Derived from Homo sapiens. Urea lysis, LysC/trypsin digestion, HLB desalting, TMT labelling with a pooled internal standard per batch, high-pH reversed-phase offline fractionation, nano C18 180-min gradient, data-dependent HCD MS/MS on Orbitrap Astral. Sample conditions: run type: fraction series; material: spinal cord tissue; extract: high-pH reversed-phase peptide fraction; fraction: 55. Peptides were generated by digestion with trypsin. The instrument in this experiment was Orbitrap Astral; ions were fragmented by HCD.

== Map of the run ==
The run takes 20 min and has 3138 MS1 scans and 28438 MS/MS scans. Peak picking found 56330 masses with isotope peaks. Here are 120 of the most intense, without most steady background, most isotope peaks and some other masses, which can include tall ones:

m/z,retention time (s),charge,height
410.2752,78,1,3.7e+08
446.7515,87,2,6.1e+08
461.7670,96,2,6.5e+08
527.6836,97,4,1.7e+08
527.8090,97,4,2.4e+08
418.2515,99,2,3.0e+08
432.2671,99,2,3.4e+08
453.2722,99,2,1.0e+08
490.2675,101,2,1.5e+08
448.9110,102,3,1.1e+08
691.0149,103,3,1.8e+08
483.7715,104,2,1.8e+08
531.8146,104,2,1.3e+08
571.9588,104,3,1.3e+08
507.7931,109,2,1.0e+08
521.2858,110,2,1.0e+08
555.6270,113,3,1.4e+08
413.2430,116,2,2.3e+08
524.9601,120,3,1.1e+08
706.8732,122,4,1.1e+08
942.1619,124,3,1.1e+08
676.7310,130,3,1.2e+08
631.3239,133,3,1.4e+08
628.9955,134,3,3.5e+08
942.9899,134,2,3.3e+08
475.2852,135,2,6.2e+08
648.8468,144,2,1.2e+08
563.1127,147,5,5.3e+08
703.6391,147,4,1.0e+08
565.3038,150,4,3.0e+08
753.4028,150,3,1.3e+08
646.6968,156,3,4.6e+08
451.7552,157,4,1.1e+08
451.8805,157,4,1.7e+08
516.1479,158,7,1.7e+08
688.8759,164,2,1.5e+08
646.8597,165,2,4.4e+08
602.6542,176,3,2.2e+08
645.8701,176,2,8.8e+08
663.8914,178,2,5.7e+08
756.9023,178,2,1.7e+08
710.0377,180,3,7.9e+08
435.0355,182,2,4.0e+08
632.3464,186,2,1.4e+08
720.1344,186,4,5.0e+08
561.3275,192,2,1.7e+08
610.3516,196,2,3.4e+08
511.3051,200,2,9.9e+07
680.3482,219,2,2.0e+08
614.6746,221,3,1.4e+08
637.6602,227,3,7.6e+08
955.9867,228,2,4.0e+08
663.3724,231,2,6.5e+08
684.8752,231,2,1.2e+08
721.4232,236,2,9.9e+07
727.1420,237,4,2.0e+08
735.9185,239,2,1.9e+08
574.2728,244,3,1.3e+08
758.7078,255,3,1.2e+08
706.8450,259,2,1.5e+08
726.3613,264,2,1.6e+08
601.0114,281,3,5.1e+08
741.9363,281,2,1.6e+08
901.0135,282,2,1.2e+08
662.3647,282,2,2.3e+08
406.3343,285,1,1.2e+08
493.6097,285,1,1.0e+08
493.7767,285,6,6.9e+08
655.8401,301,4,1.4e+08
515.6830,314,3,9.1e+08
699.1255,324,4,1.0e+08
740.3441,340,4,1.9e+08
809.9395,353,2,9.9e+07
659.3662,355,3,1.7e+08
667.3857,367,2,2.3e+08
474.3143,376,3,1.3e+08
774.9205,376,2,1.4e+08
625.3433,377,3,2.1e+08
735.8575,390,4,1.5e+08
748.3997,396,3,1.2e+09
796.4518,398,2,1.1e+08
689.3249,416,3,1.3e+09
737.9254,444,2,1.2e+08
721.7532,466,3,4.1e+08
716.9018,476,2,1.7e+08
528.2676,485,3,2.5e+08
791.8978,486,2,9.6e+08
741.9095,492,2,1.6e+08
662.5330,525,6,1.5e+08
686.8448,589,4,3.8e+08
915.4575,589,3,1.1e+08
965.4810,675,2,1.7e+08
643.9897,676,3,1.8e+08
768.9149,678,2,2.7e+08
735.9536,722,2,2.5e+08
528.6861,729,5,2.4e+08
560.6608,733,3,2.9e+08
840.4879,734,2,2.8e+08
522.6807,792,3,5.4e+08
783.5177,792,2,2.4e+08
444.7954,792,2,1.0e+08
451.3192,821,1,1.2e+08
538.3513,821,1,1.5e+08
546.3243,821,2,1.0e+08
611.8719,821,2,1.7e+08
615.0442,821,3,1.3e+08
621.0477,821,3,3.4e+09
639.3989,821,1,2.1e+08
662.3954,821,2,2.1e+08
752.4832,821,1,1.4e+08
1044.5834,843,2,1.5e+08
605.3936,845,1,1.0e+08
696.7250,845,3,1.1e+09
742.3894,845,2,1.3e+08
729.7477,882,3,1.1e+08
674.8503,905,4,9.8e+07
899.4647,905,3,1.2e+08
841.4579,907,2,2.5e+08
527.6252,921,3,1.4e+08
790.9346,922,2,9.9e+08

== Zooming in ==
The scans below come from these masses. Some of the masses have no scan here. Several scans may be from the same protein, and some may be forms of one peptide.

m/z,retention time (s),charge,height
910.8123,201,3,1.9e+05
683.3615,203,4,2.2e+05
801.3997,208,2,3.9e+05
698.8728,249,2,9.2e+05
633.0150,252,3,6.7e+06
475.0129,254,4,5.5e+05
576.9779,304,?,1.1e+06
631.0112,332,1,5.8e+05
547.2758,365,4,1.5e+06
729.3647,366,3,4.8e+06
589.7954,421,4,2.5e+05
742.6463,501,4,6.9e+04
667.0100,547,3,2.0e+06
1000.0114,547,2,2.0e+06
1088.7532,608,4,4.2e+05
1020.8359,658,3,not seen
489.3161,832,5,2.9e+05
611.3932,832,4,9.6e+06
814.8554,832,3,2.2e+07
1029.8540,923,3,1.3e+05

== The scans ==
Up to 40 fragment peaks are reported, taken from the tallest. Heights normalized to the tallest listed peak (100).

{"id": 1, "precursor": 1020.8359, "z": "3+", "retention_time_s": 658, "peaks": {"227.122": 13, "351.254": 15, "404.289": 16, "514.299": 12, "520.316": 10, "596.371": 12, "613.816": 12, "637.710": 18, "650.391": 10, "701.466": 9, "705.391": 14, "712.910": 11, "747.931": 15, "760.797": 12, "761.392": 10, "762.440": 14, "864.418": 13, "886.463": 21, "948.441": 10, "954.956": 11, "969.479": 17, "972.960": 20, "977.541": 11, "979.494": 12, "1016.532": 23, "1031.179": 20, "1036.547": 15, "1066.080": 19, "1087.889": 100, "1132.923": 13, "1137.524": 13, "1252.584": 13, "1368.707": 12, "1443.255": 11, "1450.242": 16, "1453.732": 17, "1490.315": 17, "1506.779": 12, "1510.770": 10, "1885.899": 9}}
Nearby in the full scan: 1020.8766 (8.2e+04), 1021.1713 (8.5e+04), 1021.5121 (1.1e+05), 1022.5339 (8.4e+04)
Fragment ions: 613.82: y8^2+; 864.42: b5; 1137.52: b7; 1252.58: b8; 1510.77: y11
Top candidate: [TMTpro]-ENGVC[Carbamidomethyl]C[Carbamidomethyl]LDQGINGLPEFEEGSK[TMTpro] - 60%
From: Aldehyde oxidase (AOX1, Q06278), if the peptide is right

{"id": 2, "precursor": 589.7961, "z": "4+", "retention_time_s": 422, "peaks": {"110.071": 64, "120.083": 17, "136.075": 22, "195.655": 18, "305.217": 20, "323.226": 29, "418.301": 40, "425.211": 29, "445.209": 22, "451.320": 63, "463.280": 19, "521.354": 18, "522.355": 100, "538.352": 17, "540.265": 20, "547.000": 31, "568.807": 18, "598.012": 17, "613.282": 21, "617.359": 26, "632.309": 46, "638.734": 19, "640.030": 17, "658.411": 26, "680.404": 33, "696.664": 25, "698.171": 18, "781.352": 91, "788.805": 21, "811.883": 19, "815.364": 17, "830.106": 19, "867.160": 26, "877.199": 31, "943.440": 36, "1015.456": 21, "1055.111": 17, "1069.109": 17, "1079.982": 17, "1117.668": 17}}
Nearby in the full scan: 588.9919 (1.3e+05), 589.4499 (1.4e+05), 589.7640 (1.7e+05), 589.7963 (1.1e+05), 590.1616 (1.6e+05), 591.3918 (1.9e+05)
Fragment ions: 305.22: intact tag; 418.30: b1; 451.32: y1; 522.36: y2; 632.31: y8^2+
Top candidate: [TMTpro]-IEC[Carbamidomethyl]VSAETTEDC[Carbamidomethyl]IAK[TMTpro] with a sodium ion in place of a proton (+21.982 Da) (unlocalised) - 40%
From: Serotransferrin (TF, P02787), if the peptide is right

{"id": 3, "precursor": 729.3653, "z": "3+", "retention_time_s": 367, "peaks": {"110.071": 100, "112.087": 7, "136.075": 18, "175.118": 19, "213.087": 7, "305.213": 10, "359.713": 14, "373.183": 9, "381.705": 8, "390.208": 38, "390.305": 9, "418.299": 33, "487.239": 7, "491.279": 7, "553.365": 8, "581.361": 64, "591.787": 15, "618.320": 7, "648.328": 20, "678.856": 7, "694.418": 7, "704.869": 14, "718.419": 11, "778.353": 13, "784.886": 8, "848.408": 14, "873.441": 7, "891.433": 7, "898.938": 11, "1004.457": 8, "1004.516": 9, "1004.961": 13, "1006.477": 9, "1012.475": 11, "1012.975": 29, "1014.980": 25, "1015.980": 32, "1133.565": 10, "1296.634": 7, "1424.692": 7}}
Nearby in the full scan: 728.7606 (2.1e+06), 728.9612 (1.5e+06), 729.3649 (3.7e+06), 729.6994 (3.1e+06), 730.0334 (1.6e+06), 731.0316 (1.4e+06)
Fragment ions: 112.09: immonium R-NH3; 136.08: immonium Y; 175.12: y1; 305.21: intact tag; 373.18: y3-NH3; 381.71: b4^2+; 390.21: y3; 491.28: b2; 591.79: b7^2+; 618.32: y5; 648.33: b8^2+; 704.87: b9^2+; 778.35: y6; 784.89: b10^2+; 848.41: y13^2+; 873.44: b5-NH3; 891.43: y7; 898.94: b12^2+; 1004.52: y8; 1006.48: b14^2+; 1133.57: y9; 1296.63: y10; 1424.69: y11
Top candidate: [TMTpro]-ADRDQYELLC[Carbamidomethyl]LDNTR - 99%
From: Serotransferrin (TF, P02787)

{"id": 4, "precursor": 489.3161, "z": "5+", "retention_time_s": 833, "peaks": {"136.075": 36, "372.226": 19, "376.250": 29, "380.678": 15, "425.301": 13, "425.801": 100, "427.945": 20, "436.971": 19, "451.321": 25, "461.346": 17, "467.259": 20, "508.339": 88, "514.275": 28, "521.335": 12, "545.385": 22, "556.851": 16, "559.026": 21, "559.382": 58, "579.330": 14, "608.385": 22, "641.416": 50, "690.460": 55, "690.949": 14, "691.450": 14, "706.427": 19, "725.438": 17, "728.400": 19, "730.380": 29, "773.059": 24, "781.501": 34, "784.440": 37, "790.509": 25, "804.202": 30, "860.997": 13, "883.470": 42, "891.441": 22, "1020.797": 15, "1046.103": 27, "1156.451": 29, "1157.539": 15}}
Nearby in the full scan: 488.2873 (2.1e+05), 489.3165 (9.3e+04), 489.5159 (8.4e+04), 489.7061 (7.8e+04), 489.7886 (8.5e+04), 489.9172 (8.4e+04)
Fragment ions: 136.08: immonium Y; 425.80: b2^2+; 451.32: y1; 508.34: y2; 559.38: b5^2+; 690.46: b7^2+; 781.50: b9-H2O^2+; 790.51: b9^2+
Top candidate: [TMTpro]-K[TMTpro]IPGIYVLSLEIGK[TMTpro] - 90%
From: Palmitoyl-protein thioesterase 1 (PPT1, P50897)

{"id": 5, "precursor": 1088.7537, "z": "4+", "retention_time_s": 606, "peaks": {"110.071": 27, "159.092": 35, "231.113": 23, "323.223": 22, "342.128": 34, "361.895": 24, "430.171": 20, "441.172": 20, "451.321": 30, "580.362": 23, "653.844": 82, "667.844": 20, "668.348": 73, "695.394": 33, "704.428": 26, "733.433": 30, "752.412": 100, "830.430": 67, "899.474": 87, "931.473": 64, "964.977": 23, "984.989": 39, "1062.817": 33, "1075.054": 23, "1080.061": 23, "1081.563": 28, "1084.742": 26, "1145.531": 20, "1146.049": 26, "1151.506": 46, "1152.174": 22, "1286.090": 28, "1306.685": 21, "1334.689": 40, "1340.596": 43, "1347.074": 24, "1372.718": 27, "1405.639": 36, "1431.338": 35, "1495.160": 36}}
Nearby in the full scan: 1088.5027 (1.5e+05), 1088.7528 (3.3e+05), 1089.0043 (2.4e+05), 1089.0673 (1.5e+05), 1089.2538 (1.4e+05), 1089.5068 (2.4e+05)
Fragment ions: 110.07: immonium H; 159.09: immonium W; 342.13: int PED; 451.32: y1; 580.36: y2; 667.84: b10^2+; 668.35: b10^2+ isotope; 695.39: y3; 752.41: y4; 830.43: b13^2+; 899.47: y5; 1306.69: a10; 1334.69: b10; 1340.60: b22^2+
Top candidate: [TMTpro]-C[Carbamidomethyl]TIAGVAYGHVPEPEDYGC[Carbamidomethyl]SPDEWQNSQFGDEK[TMTpro] via the M+1 peak - 85%
From: Phospholipid-transporting ATPase IA (ATP8A1, Q9Y2Q0)

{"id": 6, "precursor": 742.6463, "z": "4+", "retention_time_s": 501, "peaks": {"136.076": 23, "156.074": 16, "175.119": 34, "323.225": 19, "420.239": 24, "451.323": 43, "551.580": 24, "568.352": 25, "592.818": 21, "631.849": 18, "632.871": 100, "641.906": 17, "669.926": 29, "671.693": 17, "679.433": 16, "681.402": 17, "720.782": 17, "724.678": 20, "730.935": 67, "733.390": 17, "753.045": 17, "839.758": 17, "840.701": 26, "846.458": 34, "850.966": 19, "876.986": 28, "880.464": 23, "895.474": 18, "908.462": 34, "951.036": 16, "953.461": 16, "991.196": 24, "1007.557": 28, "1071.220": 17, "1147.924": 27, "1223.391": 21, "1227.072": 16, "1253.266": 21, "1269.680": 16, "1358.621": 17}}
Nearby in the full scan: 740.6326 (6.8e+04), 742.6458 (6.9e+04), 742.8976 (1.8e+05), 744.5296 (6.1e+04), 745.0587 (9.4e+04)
Fragment ions: 136.08: immonium Y; 420.24: b1; 451.32: y1; 568.35: b5^2+; 632.87: b6^2+; 679.43: y3; 681.40: b7^2+; 730.94: b8^2+; 850.97: b10-H2O^2+
Top candidate: [TMTpro]-DK[TMTpro]PSVEPVEEYDYEDLK[TMTpro] - 90%
From: HBS1-like protein (HBS1L, Q9Y450)

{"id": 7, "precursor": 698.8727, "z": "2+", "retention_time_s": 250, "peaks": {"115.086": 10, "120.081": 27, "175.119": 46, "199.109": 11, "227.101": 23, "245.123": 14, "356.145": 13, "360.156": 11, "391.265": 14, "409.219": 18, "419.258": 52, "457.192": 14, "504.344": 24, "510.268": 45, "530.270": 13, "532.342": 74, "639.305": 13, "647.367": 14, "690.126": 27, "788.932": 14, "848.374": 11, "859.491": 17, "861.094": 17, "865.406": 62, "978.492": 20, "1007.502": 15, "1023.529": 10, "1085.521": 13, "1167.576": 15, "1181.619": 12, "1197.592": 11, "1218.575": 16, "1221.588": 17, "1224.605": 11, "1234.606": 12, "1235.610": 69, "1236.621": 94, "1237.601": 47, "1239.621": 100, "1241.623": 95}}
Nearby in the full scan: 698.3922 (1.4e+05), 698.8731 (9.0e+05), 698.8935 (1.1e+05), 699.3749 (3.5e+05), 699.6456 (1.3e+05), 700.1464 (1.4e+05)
Fragment ions: 120.08: immonium F; 175.12: y1; 245.12: y2-NH3; 356.15: int PEE; 391.27: a1; 409.22: y3; 419.26: b1; 457.19: int PEET; 504.34: a2; 510.27: y4; 532.34: b2; 639.31: y5; 848.37: y7-NH3; 865.41: y7; 978.49: y8
Top candidate: [TMTpro]-NLPEETFSR - 99%
From: Huntingtin (HTT, P42858)

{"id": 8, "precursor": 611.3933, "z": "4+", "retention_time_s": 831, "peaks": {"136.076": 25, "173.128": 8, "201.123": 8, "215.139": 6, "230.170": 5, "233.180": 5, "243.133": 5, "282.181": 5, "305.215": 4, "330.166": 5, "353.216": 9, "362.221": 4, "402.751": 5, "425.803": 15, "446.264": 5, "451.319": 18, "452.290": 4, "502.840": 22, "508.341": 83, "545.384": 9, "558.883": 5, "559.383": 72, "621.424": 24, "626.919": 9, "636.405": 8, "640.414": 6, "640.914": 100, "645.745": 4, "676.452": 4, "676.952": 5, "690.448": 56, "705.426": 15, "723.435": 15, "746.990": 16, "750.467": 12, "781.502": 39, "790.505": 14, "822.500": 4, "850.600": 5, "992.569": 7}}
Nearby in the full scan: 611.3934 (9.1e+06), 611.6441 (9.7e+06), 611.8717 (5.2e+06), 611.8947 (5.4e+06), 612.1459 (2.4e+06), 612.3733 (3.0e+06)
Same neutral mass as scan 4, at another charge and at about the same time. Shared peaks include that scan's b2^2+, b5^2+, b7^2+, b9^2+, y1 and y2.
Fragment ions: 136.08: immonium Y; 173.13: int LS-CO; 201.12: int LS; 215.14: int LE-CO; 243.13: int LE; 305.22: intact tag; 330.17: int SLE; 425.80: b2^2+; 451.32: y1; 502.84: b4^2+; 508.34: y2; 559.38: b5^2+; 621.42: y3; 640.91: b6^2+; 690.45: b7^2+; 746.99: b8^2+; 750.47: y4; 781.50: b9-H2O^2+; 790.51: b9^2+; 850.60: b2
Top candidate: [TMTpro]-K[TMTpro]IPGIYVLSLEIGK[TMTpro] - 99%
From: Palmitoyl-protein thioesterase 1 (PPT1, P50897)

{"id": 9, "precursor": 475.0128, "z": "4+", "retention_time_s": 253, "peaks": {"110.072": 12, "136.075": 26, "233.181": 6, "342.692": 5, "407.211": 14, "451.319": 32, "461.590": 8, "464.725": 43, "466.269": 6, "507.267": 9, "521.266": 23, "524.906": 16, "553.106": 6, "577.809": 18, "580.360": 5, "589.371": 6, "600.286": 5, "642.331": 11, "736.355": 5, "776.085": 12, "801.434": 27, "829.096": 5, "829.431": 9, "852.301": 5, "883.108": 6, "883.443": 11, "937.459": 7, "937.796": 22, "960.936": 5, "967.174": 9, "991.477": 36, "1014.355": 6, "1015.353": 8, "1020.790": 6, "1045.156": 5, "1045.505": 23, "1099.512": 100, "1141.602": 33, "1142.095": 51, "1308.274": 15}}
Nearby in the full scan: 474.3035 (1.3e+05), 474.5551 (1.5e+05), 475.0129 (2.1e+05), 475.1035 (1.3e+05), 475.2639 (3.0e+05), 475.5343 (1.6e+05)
Fragment ions: 110.07: immonium H; 136.08: immonium Y; 342.69: b3^2+; 407.21: b4^2+; 451.32: y1; 464.73: b5^2+; 521.27: b6^2+; 577.81: b7^2+; 642.33: b8^2+
Top candidate: [TMTpro]-QHNEDILEYK[TMTpro] - 99%
From: NADH dehydrogenase [ubiquinone] 1 subunit C1, mitochondrial (NDUFC1, O43677)

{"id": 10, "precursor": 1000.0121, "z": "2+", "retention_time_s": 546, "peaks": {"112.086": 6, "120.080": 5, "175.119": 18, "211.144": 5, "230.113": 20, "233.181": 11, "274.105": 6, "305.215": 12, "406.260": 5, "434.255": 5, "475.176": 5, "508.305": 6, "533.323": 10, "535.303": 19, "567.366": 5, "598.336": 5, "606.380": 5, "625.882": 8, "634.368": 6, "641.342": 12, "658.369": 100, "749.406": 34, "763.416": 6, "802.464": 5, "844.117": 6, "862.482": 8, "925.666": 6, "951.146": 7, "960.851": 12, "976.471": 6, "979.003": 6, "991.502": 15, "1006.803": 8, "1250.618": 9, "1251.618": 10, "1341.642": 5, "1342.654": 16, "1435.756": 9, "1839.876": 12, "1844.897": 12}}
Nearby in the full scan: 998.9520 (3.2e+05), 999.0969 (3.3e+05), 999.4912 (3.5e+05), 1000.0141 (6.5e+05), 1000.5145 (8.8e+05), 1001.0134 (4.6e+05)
Fragment ions: 112.09: immonium R-NH3; 175.12: y1; 211.14: int PL; 305.22: intact tag; 406.26: b1; 535.30: b2; 606.38: a3; 634.37: b3; 641.34: y5-NH3; 658.37: y5; 862.48: b5; 991.50: p-NH3^2+; 1250.62: y10; 1251.62: y10 isotope; 1341.64: b9
Top candidate: [TMTpro]-TEVDIYNSDPLIC[Carbamidomethyl]R - 99%
From: Monoglyceride lipase (MGLL, Q99685)

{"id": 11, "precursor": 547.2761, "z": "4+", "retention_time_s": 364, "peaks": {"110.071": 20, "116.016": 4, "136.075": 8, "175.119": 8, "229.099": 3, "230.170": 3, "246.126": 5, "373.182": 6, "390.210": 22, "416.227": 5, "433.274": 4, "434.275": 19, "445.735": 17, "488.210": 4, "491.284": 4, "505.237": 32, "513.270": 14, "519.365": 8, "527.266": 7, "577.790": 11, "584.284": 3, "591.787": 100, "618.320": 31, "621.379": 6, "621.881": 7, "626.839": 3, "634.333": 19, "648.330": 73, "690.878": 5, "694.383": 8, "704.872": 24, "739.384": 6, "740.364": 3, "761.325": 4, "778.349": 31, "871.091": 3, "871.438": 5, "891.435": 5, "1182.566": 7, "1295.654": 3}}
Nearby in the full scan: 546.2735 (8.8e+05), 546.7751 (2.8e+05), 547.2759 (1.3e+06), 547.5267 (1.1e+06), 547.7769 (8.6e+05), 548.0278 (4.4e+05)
Same neutral mass as scan 3, in a different charge state and at about the same time. The peaks in common include scan 3's b7^2+, b8^2+, b9^2+, y1, y3, y5, y6 and y7.
Fragment ions: 136.08: immonium Y; 175.12: y1; 373.18: y3-NH3; 390.21: y3; 445.74: b5^2+; 488.21: y4-NH3; 505.24: y4; 527.27: b6^2+; 591.79: b7^2+; 618.32: y5; 648.33: b8^2+; 704.87: b9^2+; 761.33: y6-NH3; 778.35: y6; 891.44: y7; 1182.57: b7; 1295.65: b8
Top candidate: [TMTpro]-ADRDQYELLC[Carbamidomethyl]LDNTR - 99%
From: Serotransferrin (TF, P02787)

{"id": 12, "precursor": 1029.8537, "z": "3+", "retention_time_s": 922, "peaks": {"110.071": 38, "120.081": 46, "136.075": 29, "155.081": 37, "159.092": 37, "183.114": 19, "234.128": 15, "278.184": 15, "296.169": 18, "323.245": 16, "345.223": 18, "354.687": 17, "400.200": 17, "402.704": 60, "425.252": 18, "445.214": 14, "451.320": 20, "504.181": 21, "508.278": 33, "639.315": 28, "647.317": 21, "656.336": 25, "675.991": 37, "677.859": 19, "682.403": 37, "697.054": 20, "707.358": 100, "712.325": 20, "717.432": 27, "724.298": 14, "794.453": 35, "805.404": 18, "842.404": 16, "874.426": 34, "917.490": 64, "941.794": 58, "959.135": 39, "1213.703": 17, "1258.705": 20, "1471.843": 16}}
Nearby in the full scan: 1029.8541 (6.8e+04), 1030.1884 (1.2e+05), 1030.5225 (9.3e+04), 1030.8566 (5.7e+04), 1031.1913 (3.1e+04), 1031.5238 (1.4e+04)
Fragment ions: 345.22: y3; 707.36: b4; 874.43: y8; 917.49: b6
Top candidate: [TMTpro]-ASEDPLLNLVSPLGC[Carbamidomethyl]EVDVEEGDLGR - 60%
From: Probable aminopeptidase NPEPL1 (NPEPL1, Q8NDH3), if the peptide is right

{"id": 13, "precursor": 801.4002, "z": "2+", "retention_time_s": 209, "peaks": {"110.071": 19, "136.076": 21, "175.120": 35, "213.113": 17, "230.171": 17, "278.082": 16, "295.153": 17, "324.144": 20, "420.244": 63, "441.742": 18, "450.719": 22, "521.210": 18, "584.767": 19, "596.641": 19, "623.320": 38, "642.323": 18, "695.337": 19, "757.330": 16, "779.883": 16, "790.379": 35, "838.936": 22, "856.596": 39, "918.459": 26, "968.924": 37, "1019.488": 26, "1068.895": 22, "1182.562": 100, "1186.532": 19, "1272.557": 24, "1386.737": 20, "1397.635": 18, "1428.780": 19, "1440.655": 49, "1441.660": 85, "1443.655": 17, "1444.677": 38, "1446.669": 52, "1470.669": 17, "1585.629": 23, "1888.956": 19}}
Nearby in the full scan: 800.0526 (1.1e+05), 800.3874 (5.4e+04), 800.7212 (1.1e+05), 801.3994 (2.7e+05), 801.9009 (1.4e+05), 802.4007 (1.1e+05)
Fragment ions: 136.08: immonium Y; 175.12: y1; 420.24: b1; 450.72: y7-H2O^2+; 642.32: y5-NH3; 790.38: y6; 918.46: y7; 1019.49: y8; 1182.56: y9; 1186.53: b7
Top candidate: [TMTpro]-DYTQMNELQR - 99%
From: Glutathione peroxidase 1 (GPX1, P07203)

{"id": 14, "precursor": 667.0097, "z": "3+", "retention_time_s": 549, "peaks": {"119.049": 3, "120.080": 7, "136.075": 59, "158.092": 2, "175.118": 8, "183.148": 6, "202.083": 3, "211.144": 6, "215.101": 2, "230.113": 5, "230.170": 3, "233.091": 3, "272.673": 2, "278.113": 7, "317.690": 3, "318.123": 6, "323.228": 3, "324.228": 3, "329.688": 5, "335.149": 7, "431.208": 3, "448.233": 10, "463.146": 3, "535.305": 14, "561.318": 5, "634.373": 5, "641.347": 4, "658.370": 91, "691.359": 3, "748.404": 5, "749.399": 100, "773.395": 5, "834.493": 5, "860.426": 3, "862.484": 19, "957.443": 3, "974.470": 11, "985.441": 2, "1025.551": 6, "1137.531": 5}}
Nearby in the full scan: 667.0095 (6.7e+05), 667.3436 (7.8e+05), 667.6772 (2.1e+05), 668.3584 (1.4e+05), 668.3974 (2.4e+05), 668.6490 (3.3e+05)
Same neutral mass as scan 10, in a different charge state and at about the same time. Shared peaks include that scan's b2, b3, b5, y1 and y5.
Fragment ions: 136.08: immonium Y; 158.09: y1-NH3; 175.12: y1; 183.15: int PL-CO; 202.08: int NS; 211.14: int PL; 215.10: int VD; 278.11: int YN; 318.12: y2-NH3; 324.23: int PLI; 329.69: y5^2+; 335.15: y2; 431.21: y3-NH3; 448.23: y3; 535.31: b2; 561.32: y4; 634.37: b3; 641.35: y5-NH3; 658.37: y5; 749.40: b4; 773.40: y6; 834.49: a5; 860.43: y7; 862.48: b5; 957.44: y8-NH3; 974.47: y8; 1025.55: b6; 1137.53: y9
Top candidate: [TMTpro]-TEVDIYNSDPLIC[Carbamidomethyl]R - 99%
From: Monoglyceride lipase (MGLL, Q99685)

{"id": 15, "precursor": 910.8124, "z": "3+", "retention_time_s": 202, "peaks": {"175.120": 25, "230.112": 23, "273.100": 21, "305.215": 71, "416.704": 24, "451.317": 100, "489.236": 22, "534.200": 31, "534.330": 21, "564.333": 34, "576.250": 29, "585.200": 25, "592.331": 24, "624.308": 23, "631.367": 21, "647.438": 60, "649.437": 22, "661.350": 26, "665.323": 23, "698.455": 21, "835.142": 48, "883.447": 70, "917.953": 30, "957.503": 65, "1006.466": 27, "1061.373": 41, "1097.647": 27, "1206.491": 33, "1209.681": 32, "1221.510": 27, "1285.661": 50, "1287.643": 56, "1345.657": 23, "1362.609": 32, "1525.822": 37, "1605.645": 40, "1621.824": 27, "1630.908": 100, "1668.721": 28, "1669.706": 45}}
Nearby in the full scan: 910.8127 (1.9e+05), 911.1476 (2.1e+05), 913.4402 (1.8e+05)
Fragment ions: 305.22: intact tag; 451.32: y1; 564.33: a3; 592.33: b3; 647.44: y3; 1362.61: b10
Top candidate: [TMTpro]-EGTC[Carbamidomethyl]PEAPTDEC[Carbamidomethyl]K[TMTpro]PVK[TMTpro] - 90%
From: Serotransferrin (TF, P02787)

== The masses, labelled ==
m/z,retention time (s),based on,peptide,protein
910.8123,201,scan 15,[TMTpro]-EGTC[Carbamidomethyl]PEAPTDEC[Carbamidomethyl]K[TMTpro]PVK[TMTpro],TF
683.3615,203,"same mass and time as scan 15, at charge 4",[TMTpro]-EGTC[Carbamidomethyl]PEAPTDEC[Carbamidomethyl]K[TMTpro]PVK[TMTpro],TF
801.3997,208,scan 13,[TMTpro]-DYTQMNELQR,GPX1
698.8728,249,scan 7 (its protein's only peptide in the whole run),[TMTpro]-NLPEETFSR,HTT (rests on one peptide)
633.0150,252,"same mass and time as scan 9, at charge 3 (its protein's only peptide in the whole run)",[TMTpro]-QHNEDILEYK[TMTpro],NDUFC1 (rests on one peptide)
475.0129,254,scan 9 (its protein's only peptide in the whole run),[TMTpro]-QHNEDILEYK[TMTpro],NDUFC1 (rests on one peptide)
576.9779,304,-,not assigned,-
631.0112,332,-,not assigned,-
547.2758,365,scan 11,[TMTpro]-ADRDQYELLC[Carbamidomethyl]LDNTR,TF
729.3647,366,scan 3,[TMTpro]-ADRDQYELLC[Carbamidomethyl]LDNTR,TF
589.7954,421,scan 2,"[TMTpro]-IEC[Carbamidomethyl]VSAETTEDC[Carbamidomethyl]IAK[TMTpro] plus a sodium ion in place of a proton (+21.982 Da), site not determined (only a guess)","TF, if the peptide is right"
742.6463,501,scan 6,[TMTpro]-DK[TMTpro]PSVEPVEEYDYEDLK[TMTpro],HBS1L
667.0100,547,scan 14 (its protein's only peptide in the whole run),[TMTpro]-TEVDIYNSDPLIC[Carbamidomethyl]R,MGLL (rests on one peptide)
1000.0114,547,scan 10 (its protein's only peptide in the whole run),[TMTpro]-TEVDIYNSDPLIC[Carbamidomethyl]R,MGLL (rests on one peptide)
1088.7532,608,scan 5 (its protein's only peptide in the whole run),[TMTpro]-C[Carbamidomethyl]TIAGVAYGHVPEPEDYGC[Carbamidomethyl]SPDEWQNSQFGDEK[TMTpro] via the M+1 peak,ATP8A1 (rests on one peptide)
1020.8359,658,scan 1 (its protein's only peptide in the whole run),[TMTpro]-ENGVC[Carbamidomethyl]C[Carbamidomethyl]LDQGINGLPEFEEGSK[TMTpro] (uncertain),"AOX1, if the peptide is right (rests on one peptide)"
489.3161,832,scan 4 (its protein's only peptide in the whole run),[TMTpro]-K[TMTpro]IPGIYVLSLEIGK[TMTpro],PPT1 (rests on one peptide)
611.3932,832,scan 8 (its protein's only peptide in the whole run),[TMTpro]-K[TMTpro]IPGIYVLSLEIGK[TMTpro],PPT1 (rests on one peptide)
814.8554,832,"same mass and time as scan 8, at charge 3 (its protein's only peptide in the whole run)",[TMTpro]-K[TMTpro]IPGIYVLSLEIGK[TMTpro],PPT1 (rests on one peptide)
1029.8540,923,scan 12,[TMTpro]-ASEDPLLNLVSPLGC[Carbamidomethyl]EVDVEEGDLGR (uncertain),"NPEPL1, if the peptide is right"

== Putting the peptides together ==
- Scans 3, 11 and 15: 2 peptides of Serotransferrin (TF, P02787). These scans cover residues 237-251 and 347-362 of its 698 residues. Scan 2 may belong here too.